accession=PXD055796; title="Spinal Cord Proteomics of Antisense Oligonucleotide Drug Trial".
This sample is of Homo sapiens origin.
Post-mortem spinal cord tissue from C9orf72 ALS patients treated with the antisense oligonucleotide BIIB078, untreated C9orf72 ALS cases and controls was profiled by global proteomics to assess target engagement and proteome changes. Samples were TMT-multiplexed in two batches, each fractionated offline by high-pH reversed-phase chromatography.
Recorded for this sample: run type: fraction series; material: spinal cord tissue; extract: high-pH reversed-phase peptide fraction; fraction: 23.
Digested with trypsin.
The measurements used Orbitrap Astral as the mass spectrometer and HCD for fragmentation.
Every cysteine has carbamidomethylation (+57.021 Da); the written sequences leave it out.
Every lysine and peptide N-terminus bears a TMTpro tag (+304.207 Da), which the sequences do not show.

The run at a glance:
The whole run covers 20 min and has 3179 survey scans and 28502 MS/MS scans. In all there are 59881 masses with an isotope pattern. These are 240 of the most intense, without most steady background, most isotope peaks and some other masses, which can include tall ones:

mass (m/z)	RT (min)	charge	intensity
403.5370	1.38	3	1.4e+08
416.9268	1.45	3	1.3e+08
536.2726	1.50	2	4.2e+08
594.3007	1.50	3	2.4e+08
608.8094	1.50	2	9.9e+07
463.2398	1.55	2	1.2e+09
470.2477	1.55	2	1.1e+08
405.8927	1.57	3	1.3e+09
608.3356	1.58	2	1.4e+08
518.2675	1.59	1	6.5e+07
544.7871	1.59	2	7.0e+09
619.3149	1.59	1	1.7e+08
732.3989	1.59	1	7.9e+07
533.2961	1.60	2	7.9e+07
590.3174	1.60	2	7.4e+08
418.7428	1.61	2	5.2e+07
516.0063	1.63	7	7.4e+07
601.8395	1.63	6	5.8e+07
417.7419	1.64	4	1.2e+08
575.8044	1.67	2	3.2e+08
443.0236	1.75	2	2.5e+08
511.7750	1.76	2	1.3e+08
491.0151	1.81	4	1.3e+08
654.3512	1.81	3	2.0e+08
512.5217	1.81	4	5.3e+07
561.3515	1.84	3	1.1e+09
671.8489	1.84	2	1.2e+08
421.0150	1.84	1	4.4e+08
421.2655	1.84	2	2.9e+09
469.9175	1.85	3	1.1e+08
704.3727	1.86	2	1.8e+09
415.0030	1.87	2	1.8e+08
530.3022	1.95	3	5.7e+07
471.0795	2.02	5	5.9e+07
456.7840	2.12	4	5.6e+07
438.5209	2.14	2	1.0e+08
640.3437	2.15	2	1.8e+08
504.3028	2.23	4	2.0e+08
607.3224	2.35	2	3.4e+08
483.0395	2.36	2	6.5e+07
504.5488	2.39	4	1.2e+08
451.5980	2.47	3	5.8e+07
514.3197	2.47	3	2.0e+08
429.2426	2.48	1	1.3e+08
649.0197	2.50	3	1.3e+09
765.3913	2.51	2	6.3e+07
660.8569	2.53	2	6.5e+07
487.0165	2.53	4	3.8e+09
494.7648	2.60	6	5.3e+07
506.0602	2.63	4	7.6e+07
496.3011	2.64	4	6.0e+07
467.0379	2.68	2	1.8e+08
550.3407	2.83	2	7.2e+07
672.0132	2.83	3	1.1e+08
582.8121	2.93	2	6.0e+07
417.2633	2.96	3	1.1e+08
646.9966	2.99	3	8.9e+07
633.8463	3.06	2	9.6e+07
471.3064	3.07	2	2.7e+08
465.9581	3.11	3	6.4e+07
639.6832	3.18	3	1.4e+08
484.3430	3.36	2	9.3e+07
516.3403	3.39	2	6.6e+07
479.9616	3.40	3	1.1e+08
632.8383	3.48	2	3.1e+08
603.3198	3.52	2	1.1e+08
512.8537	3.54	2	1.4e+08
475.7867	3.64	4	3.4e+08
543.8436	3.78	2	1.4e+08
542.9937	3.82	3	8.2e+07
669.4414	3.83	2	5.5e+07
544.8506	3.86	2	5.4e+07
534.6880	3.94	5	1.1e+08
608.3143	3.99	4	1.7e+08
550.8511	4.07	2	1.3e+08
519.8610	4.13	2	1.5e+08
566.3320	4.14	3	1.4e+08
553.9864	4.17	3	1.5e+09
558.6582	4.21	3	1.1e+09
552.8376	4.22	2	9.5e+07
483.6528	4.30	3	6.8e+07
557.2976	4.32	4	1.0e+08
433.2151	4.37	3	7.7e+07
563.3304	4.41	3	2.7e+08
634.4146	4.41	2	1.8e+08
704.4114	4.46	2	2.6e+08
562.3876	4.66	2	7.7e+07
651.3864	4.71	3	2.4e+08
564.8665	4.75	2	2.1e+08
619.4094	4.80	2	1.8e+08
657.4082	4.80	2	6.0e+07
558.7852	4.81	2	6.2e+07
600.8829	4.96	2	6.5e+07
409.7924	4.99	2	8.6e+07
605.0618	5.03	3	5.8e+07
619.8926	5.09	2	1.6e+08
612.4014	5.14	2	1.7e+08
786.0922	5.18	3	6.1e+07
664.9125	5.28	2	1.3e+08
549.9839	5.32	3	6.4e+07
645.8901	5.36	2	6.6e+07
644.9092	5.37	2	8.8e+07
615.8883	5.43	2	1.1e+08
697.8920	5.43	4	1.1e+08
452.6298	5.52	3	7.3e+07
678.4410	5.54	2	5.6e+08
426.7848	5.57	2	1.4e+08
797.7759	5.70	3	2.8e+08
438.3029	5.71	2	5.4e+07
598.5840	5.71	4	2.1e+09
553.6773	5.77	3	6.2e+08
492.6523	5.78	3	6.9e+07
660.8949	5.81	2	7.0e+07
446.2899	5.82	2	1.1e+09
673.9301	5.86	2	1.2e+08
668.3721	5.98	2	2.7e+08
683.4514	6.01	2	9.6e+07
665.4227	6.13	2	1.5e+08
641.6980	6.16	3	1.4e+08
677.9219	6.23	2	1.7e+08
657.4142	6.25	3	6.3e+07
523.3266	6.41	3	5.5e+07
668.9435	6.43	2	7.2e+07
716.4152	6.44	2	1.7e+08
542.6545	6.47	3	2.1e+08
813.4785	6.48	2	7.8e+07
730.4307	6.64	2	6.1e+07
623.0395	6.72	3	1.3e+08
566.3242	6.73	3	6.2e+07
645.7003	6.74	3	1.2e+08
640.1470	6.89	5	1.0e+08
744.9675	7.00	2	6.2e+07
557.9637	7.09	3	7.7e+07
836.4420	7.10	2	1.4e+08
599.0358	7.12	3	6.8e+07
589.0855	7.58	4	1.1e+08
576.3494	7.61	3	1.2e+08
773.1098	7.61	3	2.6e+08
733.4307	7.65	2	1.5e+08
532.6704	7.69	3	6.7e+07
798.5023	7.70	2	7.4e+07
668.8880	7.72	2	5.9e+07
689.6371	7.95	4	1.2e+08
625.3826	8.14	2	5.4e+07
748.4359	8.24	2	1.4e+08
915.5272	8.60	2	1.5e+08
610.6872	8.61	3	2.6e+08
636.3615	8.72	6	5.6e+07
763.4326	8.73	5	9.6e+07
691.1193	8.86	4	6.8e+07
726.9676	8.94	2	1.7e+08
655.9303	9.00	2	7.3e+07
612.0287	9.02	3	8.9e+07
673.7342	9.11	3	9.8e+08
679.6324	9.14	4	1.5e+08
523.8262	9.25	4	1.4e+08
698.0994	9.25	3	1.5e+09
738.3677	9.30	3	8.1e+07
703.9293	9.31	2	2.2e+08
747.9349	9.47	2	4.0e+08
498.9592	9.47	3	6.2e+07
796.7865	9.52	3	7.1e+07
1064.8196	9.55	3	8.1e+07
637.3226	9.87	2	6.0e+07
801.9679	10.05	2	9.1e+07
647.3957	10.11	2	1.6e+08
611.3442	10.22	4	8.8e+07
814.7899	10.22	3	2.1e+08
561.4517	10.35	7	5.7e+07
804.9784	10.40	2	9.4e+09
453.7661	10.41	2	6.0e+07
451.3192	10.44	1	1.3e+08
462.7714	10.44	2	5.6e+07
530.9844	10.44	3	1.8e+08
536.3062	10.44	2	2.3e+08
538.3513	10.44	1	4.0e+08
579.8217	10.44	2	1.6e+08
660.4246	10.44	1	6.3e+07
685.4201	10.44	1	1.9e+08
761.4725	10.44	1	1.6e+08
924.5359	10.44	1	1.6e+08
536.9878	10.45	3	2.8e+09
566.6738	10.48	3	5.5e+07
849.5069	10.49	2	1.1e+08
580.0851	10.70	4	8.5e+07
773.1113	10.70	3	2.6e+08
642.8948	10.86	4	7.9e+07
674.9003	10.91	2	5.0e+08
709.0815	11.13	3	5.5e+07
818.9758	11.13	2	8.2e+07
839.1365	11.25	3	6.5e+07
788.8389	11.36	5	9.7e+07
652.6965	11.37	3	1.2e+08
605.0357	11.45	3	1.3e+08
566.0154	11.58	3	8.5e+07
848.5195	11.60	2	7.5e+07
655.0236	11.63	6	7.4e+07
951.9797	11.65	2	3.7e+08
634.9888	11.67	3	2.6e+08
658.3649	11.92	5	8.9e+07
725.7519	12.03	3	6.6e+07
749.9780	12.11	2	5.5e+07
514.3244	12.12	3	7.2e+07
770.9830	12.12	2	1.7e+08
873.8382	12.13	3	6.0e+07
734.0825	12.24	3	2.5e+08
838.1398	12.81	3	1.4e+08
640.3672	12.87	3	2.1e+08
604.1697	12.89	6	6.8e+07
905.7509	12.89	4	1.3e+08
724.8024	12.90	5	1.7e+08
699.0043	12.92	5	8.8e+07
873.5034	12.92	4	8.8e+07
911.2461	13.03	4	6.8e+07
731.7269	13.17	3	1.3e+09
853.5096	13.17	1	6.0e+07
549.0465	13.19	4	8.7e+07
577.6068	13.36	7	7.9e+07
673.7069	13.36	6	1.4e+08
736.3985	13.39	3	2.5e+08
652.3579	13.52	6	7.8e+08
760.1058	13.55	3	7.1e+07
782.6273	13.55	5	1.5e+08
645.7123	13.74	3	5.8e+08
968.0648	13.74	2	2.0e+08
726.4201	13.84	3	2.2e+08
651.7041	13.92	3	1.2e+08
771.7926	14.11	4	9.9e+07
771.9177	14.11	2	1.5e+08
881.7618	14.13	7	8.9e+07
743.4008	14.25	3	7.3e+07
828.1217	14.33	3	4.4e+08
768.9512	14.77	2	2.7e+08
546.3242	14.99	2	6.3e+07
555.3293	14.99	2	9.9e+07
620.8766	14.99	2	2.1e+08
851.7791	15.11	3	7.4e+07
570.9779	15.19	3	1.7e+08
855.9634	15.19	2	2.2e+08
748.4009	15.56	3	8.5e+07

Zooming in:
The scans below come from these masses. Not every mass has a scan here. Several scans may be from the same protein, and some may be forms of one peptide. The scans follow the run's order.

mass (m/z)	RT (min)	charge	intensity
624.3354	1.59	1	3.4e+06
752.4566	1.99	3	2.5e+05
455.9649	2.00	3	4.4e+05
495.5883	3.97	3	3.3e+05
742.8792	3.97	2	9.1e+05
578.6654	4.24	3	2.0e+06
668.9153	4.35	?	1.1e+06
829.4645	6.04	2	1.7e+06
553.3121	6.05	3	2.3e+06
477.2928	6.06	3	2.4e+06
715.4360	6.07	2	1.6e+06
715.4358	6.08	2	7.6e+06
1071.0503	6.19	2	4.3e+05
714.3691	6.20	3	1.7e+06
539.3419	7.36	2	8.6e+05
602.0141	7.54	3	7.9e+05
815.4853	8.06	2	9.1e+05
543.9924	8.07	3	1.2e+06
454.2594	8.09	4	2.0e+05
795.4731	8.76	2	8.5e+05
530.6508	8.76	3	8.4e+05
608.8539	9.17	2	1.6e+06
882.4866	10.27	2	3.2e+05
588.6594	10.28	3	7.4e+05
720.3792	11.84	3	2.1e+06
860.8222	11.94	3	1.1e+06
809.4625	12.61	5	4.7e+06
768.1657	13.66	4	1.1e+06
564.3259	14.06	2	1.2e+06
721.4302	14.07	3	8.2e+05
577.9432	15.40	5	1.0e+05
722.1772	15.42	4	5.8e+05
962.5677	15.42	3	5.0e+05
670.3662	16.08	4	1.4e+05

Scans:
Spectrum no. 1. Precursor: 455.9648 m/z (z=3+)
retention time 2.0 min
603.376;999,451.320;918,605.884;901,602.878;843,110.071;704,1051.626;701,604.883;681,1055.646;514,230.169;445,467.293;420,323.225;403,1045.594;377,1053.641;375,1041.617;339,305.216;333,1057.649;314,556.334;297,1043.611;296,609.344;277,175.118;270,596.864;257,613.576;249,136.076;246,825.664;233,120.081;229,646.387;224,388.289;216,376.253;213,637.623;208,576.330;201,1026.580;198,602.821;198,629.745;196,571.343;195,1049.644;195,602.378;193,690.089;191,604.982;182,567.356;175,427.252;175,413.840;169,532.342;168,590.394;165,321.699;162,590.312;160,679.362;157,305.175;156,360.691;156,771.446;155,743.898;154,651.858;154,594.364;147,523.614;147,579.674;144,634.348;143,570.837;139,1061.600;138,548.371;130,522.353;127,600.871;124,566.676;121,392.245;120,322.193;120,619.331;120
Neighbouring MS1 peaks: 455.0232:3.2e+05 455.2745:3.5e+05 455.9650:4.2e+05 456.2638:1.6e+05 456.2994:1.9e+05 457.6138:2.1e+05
Candidates, best first:
1. AVGNLRK - 90%
Annotated peaks:
305.216 intact tag
376.253 b1
451.320 y1
532.342 b3
590.394 y2-NH3
646.387 b4

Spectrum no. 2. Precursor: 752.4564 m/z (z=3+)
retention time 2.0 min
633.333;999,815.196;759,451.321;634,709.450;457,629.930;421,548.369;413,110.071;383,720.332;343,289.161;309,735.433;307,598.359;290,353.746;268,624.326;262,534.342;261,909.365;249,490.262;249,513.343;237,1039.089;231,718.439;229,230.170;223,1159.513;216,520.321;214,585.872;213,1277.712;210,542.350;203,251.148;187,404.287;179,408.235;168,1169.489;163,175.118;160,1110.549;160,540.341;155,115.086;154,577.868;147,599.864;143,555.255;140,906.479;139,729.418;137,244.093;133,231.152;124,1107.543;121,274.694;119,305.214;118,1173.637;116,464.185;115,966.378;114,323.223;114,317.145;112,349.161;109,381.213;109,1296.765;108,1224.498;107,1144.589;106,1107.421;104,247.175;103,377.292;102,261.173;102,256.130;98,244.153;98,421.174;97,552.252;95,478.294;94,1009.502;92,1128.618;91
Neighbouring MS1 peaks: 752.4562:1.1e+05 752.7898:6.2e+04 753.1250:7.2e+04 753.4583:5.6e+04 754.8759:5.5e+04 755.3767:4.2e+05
Candidates, best first: none found

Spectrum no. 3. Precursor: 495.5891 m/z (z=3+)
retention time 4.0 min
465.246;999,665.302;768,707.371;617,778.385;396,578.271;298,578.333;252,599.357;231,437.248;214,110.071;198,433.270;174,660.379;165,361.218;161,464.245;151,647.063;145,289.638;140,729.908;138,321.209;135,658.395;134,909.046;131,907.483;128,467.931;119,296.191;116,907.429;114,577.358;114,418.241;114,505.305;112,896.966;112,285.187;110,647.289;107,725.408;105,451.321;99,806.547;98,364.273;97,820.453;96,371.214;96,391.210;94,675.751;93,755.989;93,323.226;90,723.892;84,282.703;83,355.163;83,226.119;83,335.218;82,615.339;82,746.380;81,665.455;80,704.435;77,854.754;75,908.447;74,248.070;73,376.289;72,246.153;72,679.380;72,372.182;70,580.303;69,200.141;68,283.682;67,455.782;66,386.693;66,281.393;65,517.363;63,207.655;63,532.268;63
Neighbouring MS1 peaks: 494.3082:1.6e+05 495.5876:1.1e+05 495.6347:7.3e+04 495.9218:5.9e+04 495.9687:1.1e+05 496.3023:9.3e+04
Candidates, best first:
1. CIELSCGSVR - 99%
Annotated peaks:
248.070 int(SC)
289.638 y5^2
361.218 y3
418.241 y4
437.248 a1
465.246 b1
578.271 y5
578.333 b2
647.289 y6-H2O
665.302 y6
679.380 a3
707.371 b3
778.385 y7
820.453 b4
907.429 y8
907.483 b5

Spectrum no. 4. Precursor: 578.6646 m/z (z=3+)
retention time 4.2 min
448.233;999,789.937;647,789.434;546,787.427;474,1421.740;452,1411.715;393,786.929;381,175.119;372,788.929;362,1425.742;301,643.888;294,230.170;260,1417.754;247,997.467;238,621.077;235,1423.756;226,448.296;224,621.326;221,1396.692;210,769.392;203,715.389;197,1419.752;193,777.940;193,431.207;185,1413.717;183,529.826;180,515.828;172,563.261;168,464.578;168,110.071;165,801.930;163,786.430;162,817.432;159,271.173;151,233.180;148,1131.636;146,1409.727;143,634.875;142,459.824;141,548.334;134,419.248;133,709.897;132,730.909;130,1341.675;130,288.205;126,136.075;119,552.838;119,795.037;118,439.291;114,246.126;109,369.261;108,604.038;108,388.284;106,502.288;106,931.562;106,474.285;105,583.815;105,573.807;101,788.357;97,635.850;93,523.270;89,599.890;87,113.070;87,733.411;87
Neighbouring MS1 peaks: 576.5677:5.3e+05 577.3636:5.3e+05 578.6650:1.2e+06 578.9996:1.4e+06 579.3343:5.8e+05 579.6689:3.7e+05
Candidates, best first:
1. KASYLDCIR - 99%
Annotated peaks:
136.075 Imm-Y
175.119 y1
271.173 y2-NH3
288.205 y2
369.261 b1^2
431.207 y3-NH3
439.291 b3-H2O^2
448.233 y3
448.296 b3^2
529.826 b4^2
563.261 y4
634.875 b6-H2O^2
643.888 b6^2
715.389 b7-NH3^2
997.467 y8

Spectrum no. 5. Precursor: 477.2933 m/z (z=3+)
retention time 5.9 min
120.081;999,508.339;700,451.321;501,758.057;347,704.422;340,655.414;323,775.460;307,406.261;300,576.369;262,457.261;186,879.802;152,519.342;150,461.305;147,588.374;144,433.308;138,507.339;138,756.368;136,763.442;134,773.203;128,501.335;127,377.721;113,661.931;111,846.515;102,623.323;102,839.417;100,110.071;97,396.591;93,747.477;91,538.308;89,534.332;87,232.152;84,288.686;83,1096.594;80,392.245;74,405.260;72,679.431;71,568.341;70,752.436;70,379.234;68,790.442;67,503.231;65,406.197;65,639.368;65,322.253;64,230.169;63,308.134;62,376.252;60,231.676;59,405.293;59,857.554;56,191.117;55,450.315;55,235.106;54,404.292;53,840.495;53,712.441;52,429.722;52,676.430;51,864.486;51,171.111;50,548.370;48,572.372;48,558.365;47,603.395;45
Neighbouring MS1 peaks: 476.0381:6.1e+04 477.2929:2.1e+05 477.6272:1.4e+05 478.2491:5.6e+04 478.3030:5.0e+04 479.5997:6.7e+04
Candidates, best first:
1. TLGAGAFGK - 99%
Annotated peaks:
120.081 Imm-F
171.111 int(LG)
392.245 y5^2
406.261 b1
433.308 y1-H2O
451.321 y1
501.335 b2-H2O
508.339 y2
519.342 b2
548.370 a3
558.365 b3-H2O
576.369 b3
655.414 y3
676.430 a5
704.422 b5
775.460 b6

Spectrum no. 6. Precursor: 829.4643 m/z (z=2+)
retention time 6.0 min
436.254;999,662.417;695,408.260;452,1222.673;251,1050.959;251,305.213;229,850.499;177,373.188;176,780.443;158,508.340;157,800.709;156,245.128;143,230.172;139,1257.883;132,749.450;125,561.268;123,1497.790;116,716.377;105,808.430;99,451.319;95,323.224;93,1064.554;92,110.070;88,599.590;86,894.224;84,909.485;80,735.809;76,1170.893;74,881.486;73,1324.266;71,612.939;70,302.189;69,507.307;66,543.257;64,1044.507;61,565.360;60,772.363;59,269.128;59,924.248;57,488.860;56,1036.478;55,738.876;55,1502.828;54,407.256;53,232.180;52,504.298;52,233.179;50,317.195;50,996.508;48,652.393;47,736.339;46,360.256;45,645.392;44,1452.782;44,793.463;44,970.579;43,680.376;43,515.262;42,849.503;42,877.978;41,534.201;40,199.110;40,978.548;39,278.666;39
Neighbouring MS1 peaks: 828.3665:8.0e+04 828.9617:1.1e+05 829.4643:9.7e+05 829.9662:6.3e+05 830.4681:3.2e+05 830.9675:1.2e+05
Candidates, best first:
1. MPFQTSPGGK - 99%
Annotated peaks:
245.128 int(PF)
305.213 intact tag
373.188 int(PFQ)
408.260 a1
436.254 b1
451.319 y1
508.340 y2
561.268 int(PFQTS)
565.360 y3
645.392 y4-NH3
652.393 a3
662.417 y4
680.376 b3
749.450 y5
780.443 a4
808.430 b4
850.499 y6
881.486 a5
909.485 b5
978.548 y7
996.508 b6
1222.673 y9

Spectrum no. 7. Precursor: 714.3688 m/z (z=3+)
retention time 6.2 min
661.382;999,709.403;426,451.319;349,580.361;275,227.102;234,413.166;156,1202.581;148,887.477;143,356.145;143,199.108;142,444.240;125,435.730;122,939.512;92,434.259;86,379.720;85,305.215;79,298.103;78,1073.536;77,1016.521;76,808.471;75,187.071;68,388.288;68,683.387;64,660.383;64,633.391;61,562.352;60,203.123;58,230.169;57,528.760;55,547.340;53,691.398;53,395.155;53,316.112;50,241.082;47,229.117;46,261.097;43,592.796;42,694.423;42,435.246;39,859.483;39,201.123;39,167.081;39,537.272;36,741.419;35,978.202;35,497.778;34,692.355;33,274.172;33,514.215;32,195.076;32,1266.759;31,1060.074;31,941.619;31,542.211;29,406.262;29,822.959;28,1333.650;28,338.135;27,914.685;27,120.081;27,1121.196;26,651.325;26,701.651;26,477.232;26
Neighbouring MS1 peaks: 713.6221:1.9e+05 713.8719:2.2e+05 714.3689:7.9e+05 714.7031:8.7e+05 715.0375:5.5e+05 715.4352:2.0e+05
Candidates, best first:
1. ELNPEEGEMVEEK - 99%
Annotated peaks:
187.071 int(EG)
199.108 int(PE-CO)
201.123 int(VE-CO)
227.102 int(PE)
229.117 int(VE)
298.103 int(EEG-H2O)
305.215 intact tag
316.112 int(EEG)
338.135 int(PEE-H2O)
356.145 int(PEE)
406.262 a1
413.166 int(PEEG)
434.259 b1
451.319 y1
542.211 int(PEEGE)
547.340 b2
562.352 y2-H2O
580.361 y2
633.391 a3
661.382 b3
691.398 y3-H2O
709.403 y3
808.471 y4
859.483 a5
887.477 b5
939.512 y5
1016.521 b6
1073.536 b7
1202.581 b8

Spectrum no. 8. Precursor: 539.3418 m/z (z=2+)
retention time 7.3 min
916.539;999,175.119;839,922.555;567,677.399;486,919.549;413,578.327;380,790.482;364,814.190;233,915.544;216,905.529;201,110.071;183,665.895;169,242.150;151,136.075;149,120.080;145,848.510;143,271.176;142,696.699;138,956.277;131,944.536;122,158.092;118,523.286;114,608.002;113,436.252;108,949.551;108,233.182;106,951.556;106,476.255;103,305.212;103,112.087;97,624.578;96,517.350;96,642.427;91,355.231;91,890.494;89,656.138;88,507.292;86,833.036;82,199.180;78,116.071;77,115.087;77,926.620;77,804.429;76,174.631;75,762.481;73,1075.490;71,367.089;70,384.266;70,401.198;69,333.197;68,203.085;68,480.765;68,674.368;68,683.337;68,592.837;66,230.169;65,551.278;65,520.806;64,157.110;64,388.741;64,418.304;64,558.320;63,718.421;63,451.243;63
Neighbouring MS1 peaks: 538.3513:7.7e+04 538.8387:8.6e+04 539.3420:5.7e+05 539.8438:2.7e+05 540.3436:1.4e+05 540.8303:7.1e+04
Candidates, best first:
1. MAAVLLR - 95%
Annotated peaks:
112.087 Imm-R-NH3
157.110 y1-H2O
158.092 y1-NH3
175.119 y1
242.150 int(AAV)
271.176 y2-NH3
305.212 intact tag
355.231 int(AAVL)
384.266 y3-NH3
436.252 b1
507.292 b2
578.327 b3
642.427 y6
677.399 b4
790.482 b5

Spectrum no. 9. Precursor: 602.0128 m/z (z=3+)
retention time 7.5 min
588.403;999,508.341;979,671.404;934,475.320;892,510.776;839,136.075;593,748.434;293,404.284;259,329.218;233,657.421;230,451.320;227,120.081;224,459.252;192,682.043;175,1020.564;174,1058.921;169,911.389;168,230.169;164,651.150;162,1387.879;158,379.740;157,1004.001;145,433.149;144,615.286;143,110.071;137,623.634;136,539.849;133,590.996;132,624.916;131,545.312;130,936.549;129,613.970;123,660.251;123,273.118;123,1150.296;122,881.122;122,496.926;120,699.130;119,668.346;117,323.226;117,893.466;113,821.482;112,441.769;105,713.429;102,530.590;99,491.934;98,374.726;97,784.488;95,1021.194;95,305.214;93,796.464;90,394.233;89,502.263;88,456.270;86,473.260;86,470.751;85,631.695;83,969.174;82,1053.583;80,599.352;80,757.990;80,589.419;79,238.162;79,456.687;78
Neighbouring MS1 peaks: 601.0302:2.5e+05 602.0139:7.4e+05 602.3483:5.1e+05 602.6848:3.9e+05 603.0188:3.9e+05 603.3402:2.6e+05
Candidates, best first:
1. VAICTNGLYGK - 99%
Annotated peaks:
136.075 Imm-Y
273.118 int(TNG)
305.214 intact tag
404.284 b1
433.149 int(CTNG)
451.320 y1
475.320 b2
508.341 y2
588.403 b3
671.404 y3
748.434 b4
784.488 y4

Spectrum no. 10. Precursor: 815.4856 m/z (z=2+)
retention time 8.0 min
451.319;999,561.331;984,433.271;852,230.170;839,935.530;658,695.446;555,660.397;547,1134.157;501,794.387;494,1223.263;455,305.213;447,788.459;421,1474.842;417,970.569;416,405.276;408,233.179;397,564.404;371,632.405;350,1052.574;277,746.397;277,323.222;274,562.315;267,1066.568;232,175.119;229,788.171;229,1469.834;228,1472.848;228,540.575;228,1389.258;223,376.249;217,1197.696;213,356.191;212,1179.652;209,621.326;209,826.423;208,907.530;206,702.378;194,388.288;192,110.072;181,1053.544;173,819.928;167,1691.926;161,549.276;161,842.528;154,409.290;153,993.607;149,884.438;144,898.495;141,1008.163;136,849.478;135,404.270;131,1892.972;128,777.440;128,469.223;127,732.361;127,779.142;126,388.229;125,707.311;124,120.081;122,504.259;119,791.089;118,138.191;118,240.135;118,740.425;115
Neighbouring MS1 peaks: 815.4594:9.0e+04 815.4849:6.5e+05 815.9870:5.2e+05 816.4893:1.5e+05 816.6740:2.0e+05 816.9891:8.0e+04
Candidates, best first:
1. QQVQFMLK - 99%
Annotated peaks:
120.081 Imm-F
305.213 intact tag
356.191 int(QVQ)
405.276 a1
433.271 b1
451.319 y1
561.331 b2
564.404 y2
632.405 a3
660.397 b3
695.446 y3
788.459 b4
907.530 a5
935.530 b5
970.569 y5
1066.568 b6
1179.652 b7
1197.696 y7

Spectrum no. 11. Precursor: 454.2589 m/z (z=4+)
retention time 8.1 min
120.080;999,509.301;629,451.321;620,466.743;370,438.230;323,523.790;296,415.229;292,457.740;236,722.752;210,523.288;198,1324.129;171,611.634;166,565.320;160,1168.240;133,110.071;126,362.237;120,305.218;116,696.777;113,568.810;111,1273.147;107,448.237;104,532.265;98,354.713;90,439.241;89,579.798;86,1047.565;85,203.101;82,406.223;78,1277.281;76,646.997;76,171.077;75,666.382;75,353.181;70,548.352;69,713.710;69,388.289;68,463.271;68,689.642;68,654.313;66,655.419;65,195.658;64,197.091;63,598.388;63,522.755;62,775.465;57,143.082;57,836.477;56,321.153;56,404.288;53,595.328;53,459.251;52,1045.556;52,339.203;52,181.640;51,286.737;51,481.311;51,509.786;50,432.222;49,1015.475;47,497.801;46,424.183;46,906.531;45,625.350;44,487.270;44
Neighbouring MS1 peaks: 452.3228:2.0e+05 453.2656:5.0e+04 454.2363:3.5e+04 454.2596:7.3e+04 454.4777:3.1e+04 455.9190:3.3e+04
Candidates, best first: unknown

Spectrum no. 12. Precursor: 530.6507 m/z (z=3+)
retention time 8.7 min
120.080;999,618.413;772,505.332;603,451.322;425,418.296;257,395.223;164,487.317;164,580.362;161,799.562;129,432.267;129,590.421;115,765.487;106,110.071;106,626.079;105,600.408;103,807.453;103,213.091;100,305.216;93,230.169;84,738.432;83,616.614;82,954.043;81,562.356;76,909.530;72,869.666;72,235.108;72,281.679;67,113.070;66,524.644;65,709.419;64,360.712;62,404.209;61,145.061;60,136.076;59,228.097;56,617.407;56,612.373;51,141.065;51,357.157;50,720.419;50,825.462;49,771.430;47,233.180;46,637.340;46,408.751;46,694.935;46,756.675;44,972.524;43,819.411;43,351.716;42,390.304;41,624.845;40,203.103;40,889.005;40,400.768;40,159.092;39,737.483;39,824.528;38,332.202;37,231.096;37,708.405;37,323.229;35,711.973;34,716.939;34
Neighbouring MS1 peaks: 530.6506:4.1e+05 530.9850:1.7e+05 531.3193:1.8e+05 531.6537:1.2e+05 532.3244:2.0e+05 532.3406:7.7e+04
Candidates, best first:
1. ISIFSGTEK - 99%
Annotated peaks:
120.080 Imm-F
145.061 int(SG)
203.103 int(TE-CO)
231.096 int(TE)
235.108 int(FS)
281.679 y2-H2O^2
305.216 intact tag
332.202 y3-H2O^2
360.712 y4-H2O^2
390.304 a1
418.296 b1
451.322 y1
487.317 b2-H2O
505.332 b2
524.644 precursor-H2O^3
562.356 y2-H2O
580.362 y2
590.421 a3
600.408 b3-H2O
618.413 b3
720.419 y4-H2O
737.483 a4
738.432 y4
765.487 b4
807.453 y5-H2O
825.462 y5
909.530 b6
972.524 y6

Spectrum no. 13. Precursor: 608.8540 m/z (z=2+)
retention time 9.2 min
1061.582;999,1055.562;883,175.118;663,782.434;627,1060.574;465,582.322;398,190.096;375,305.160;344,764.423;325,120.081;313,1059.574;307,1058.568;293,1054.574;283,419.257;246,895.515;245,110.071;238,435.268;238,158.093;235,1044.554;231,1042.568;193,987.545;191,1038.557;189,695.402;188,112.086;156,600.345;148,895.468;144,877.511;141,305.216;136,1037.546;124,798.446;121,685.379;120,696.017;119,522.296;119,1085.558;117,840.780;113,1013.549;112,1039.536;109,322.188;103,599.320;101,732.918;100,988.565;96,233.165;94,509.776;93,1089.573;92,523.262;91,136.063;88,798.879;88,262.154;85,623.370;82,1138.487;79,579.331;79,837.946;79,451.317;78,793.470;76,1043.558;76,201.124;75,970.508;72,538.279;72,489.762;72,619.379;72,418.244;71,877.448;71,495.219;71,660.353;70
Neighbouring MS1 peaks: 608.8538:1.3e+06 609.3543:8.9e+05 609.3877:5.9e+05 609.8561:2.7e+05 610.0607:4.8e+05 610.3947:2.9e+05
Candidates, best first:
1. NYLSIFR - 99%
Annotated peaks:
112.086 Imm-R-NH3
120.081 Imm-F
158.093 y1-NH3
175.118 y1
305.160 y2-NH3
305.216 intact tag
322.188 y2
418.244 y3-NH3
419.257 b1
435.268 y3
522.296 y4
582.322 b2
600.345 precursor-NH3^2
695.402 b3
764.423 b4-H2O
782.434 b4
798.446 y6
877.511 b5-H2O
895.515 b5

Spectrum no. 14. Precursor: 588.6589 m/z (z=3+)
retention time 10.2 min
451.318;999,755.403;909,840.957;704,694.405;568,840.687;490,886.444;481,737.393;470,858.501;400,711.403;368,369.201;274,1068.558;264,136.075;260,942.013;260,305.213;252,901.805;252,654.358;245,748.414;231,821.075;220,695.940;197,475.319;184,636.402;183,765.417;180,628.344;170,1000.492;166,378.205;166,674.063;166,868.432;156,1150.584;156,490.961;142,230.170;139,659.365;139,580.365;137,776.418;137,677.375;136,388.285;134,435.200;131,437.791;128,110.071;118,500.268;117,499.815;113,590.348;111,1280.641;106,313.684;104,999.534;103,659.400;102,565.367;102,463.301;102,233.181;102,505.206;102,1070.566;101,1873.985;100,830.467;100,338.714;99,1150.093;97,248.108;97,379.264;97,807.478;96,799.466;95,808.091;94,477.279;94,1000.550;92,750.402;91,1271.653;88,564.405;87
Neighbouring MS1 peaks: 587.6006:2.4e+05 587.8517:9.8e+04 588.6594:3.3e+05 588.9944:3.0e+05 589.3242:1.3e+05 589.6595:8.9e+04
Candidates, best first:
1. WYTMLANEK - 99%
Annotated peaks:
136.075 Imm-Y
305.213 intact tag
451.318 y1
463.301 a1
580.365 y2
628.344 y8-H2O^2
654.358 b2
677.375 y3-NH3
694.405 y3
737.393 b3-H2O
748.414 y4-NH3
755.403 b3
868.432 b4-H2O
886.444 b4
999.534 b5
1070.566 b6

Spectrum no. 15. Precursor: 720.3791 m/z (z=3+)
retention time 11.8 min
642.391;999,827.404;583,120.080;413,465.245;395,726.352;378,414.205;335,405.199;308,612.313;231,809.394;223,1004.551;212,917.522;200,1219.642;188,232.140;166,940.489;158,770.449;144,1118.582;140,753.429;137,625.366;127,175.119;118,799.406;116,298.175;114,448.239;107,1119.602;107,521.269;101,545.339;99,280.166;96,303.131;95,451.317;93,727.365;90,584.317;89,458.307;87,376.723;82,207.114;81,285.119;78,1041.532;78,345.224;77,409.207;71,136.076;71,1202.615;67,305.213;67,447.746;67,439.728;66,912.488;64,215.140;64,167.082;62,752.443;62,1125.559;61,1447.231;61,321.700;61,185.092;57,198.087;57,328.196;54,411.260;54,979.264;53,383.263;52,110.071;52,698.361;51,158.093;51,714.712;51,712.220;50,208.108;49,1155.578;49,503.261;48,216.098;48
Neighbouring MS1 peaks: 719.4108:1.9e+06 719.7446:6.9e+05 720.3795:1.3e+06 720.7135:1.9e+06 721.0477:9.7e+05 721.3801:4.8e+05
Candidates, best first:
1. CFNTLTNSFQPSLLGR - 99%
Annotated peaks:
120.080 Imm-F
158.093 y1-NH3
167.082 int(PS-H2O)
175.119 y1
185.092 int(PS)
198.087 int(NT-H2O)
215.140 int(TL)
216.098 int(NT)
232.140 y2
280.166 int(PSL-H2O)
285.119 int(TNS-H2O)
298.175 int(PSL)
303.131 int(TNS)
305.213 intact tag
321.700 y6^2
328.196 y3-NH3
345.224 y3
376.723 y7-H2O^2
411.260 int(PSLL)
458.307 y4
465.245 b1
545.339 y5
584.317 a2
612.313 b2
625.366 y6-NH3
642.391 y6
698.361 a3
726.352 b3
752.443 y7-H2O
753.429 y7-NH3
770.449 y7
799.406 a4
809.394 b4-H2O
827.404 b4
912.488 a5
917.522 y8
940.489 b5
1004.551 y9
1041.532 b6
1118.582 y10
1155.578 b7
1202.615 y11-NH3
1219.642 y11

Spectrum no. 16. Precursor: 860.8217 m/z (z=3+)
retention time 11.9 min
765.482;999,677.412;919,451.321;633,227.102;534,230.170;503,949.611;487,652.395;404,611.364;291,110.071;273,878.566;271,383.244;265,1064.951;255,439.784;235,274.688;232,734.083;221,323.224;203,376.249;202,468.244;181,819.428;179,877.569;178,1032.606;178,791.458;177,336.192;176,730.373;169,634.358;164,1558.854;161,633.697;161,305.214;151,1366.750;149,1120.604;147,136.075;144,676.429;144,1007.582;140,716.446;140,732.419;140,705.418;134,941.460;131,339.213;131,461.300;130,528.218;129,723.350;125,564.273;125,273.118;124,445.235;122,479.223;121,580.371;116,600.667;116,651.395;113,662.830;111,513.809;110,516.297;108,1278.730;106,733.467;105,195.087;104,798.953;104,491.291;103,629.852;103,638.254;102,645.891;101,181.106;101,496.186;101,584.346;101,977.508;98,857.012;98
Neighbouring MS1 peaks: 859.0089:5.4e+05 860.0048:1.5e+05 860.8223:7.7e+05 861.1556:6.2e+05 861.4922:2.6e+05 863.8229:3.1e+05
Candidates, best first:
1. ALYLIATNGTPELQNPEK - 99%
Annotated peaks:
136.075 Imm-Y
273.118 int(TNG)
305.214 intact tag
339.213 y3^2
376.249 b1
451.321 y1
468.244 int(PELQ)
580.371 y2
629.852 y8^2
652.395 b3
677.412 y3
765.482 b4
791.458 y4
878.566 b5
949.611 b6
1032.606 y6

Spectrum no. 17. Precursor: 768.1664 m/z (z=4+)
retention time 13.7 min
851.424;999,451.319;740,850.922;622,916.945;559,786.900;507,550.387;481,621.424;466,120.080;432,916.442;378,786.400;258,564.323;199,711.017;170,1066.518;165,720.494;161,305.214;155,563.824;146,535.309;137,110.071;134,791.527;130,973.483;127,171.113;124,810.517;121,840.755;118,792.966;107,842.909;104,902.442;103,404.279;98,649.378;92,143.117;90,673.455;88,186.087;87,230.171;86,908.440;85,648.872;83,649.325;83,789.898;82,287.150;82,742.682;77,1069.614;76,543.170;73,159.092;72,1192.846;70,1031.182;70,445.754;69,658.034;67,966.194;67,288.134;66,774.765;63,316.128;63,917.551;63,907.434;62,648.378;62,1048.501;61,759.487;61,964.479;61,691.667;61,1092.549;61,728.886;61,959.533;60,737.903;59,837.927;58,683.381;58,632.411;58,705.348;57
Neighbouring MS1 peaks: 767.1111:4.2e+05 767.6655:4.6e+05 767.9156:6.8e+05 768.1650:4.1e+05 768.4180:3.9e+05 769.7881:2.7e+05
Candidates, best first:
1. VVGIHMQGLGCDEMLQGFAVAVK as its M+2 isotope - 99%
Annotated peaks:
110.071 Imm-H
120.080 Imm-F
143.117 int(GI-CO)
171.113 int(GI)
186.087 int(QG)
305.214 intact tag
404.279 b1
451.319 y1
535.309 b7^2
550.387 y2
563.824 b8^2
564.323 b8^2+i
621.424 y3
648.872 b10^2
649.378 b10^2+i
673.455 b4
720.494 y4
728.886 b11^2
786.400 b12^2
786.900 b12^2+i
791.527 y5
810.517 b5
850.922 b13^2
851.424 b13^2+i
907.434 b14-H2O^2
916.442 b14^2
916.945 b14^2+i
964.479 b15-NH3^2
1069.614 b7

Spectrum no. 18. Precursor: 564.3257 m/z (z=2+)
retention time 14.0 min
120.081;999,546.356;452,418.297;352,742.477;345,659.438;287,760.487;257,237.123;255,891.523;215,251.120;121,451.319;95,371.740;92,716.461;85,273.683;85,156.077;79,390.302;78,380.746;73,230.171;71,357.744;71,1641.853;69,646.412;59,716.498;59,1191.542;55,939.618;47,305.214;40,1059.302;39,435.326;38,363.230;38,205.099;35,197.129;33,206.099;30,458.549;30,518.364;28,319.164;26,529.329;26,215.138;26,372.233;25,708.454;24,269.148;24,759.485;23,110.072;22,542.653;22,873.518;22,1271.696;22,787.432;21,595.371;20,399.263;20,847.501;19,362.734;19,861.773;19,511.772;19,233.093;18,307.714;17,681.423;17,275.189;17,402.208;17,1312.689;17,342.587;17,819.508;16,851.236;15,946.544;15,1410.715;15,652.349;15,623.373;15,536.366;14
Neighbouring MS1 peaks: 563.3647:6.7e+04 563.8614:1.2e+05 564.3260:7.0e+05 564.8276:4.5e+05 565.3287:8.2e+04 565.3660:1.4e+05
Candidates, best first:
1. LQLTMFA - 95%
Annotated peaks:
120.081 Imm-F
197.129 int(LT-H2O)
205.099 int(TM-CO)
215.138 int(LT)
233.093 int(TM)
237.123 y2
305.214 intact tag
390.302 a1
418.297 b1
518.364 a2
529.329 b2-NH3
546.356 b2
659.438 b3
742.477 b4-H2O
760.487 b4
873.518 b5-H2O
891.523 b5

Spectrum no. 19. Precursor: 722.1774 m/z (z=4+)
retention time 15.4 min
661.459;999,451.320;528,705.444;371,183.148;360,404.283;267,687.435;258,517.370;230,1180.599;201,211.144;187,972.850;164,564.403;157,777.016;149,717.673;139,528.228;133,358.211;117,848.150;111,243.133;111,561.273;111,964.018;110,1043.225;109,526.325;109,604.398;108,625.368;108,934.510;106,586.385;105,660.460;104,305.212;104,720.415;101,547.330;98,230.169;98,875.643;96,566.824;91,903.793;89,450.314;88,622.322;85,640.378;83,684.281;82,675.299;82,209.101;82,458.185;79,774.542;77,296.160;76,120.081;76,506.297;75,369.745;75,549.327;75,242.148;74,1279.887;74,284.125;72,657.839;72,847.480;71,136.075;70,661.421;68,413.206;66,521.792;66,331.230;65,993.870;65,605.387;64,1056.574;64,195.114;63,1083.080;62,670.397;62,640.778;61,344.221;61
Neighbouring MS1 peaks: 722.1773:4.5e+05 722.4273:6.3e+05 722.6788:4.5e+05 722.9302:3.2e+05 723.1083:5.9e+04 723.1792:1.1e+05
Candidates, best first:
1. VISTPPTPIFPISDDVGAIPIK - 90%
Annotated peaks:
120.081 Imm-F
183.148 int(PI-CO)
195.114 int(PP)
211.144 int(PI)
242.148 int(GAI)
296.160 int(TPP)
305.212 intact tag
331.230 y3^2
358.211 int(PIF)
404.283 b1
413.206 int(PISD)
451.320 y1
506.297 int(PPTPI)
517.370 b2
528.228 int(PISDD)
564.403 y2
586.385 b3-H2O
604.398 b3
661.459 y3
687.435 b4-H2O
705.444 b4
717.673 precursor-H2O^4
774.542 y4

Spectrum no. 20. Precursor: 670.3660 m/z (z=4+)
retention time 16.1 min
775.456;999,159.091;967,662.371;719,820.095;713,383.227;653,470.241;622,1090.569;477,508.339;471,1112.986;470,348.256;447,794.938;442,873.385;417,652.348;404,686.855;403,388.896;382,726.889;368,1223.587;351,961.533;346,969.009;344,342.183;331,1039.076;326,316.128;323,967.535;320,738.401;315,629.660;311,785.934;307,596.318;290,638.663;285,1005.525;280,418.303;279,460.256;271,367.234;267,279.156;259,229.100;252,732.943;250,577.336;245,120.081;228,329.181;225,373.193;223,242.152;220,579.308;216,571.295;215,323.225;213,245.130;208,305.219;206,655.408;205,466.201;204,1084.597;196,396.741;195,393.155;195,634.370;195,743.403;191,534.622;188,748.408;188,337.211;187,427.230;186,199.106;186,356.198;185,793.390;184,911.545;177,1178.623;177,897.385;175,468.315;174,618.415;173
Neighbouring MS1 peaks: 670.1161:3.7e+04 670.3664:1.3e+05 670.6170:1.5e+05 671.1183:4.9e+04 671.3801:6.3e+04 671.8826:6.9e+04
Candidates, best first:
1. EDLIWELLNQAQEHFGK - 99%
Annotated peaks:
120.081 Imm-F
159.091 Imm-W
396.741 y4^2
427.230 int(LNQA)
508.339 y2
634.370 a3
655.408 y3
662.371 b3
738.401 y10^2
775.456 b4
785.934 y11-H2O^2
794.938 y11^2
961.533 b5
1090.569 b6

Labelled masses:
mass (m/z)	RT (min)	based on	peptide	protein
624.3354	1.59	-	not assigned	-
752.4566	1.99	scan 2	not assigned	-
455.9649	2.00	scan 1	AVGNLRK	TF
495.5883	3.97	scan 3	CIELSCGSVR	ATP1A2
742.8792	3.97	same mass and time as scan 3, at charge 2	CIELSCGSVR	ATP1A2
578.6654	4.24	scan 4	KASYLDCIR	TF
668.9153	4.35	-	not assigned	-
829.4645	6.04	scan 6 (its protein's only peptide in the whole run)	MPFQTSPGGK	MECP2 (rests on one peptide)
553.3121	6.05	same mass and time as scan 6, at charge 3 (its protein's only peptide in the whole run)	MPFQTSPGGK	MECP2 (rests on one peptide)
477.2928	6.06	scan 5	TLGAGAFGK	KIT (or a close relative)
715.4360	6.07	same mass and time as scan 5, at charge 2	TLGAGAFGK	KIT (or a close relative)
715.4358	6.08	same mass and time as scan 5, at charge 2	TLGAGAFGK	KIT (or a close relative)
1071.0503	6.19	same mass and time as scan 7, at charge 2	ELNPEEGEMVEEK	MACF1
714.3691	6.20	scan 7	ELNPEEGEMVEEK	MACF1
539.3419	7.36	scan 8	MAAVLLR	IPO5
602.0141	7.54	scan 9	VAICTNGLYGK	PTPRZ1
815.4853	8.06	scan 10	QQVQFMLK	MACF1
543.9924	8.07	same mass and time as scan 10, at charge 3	QQVQFMLK	MACF1
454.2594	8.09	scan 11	not assigned	-
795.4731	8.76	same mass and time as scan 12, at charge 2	ISIFSGTEK	PAK2
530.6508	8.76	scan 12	ISIFSGTEK	PAK2
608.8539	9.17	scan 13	NYLSIFR	CAPN1
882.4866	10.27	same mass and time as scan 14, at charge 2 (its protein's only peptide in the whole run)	WYTMLANEK	SPRYD4 (rests on one peptide)
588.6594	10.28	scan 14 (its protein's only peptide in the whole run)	WYTMLANEK	SPRYD4 (rests on one peptide)
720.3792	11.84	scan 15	CFNTLTNSFQPSLLGR	ADAR
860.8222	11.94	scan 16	ALYLIATNGTPELQNPEK	PAK2 (or a close relative)
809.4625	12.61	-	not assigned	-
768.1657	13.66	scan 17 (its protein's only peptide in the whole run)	VVGIHMQGLGCDEMLQGFAVAVK as its M+2 isotope	GSR (rests on one peptide)
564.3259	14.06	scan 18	LQLTMFA	CAPN1
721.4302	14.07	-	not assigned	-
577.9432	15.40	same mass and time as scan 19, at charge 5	VISTPPTPIFPISDDVGAIPIK	PTPRZ1
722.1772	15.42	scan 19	VISTPPTPIFPISDDVGAIPIK	PTPRZ1
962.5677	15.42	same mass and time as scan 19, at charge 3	VISTPPTPIFPISDDVGAIPIK	PTPRZ1
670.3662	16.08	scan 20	EDLIWELLNQAQEHFGK	TF

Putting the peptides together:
- Scans 1, 4 and 20: 3 peptides of Serotransferrin (TF, P02787). These scans cover residues 61-69, 279-295 and 677-683 of its 698 residues.
- Scans 7 and 10: 2 peptides of Microtubule-actin cross-linking factor 1, isoforms 1/2/3/4/5 (MACF1, Q9UPN3). These scans cover residues 4618-4625 and 5849-5861 of its 7388 residues.
- Scans 9 and 19: 2 peptides of Receptor-type tyrosine-protein phosphatase zeta (PTPRZ1, P23471). These scans cover residues 389-399 and 1681-1702 of its 2315 residues.
- Scans 12 and 16: 2 peptides of Serine/threonine-protein kinase PAK 2 (PAK2, Q13177). These scans cover residues 54-62 and 451-468 of its 524 residues. 1 of the peptides could also come from a close relative.
- Scans 13 and 18: 2 peptides of Calpain-1 catalytic subunit (CAPN1, P07384). These scans cover residues 619-625 and 708-714 of its 714 residues.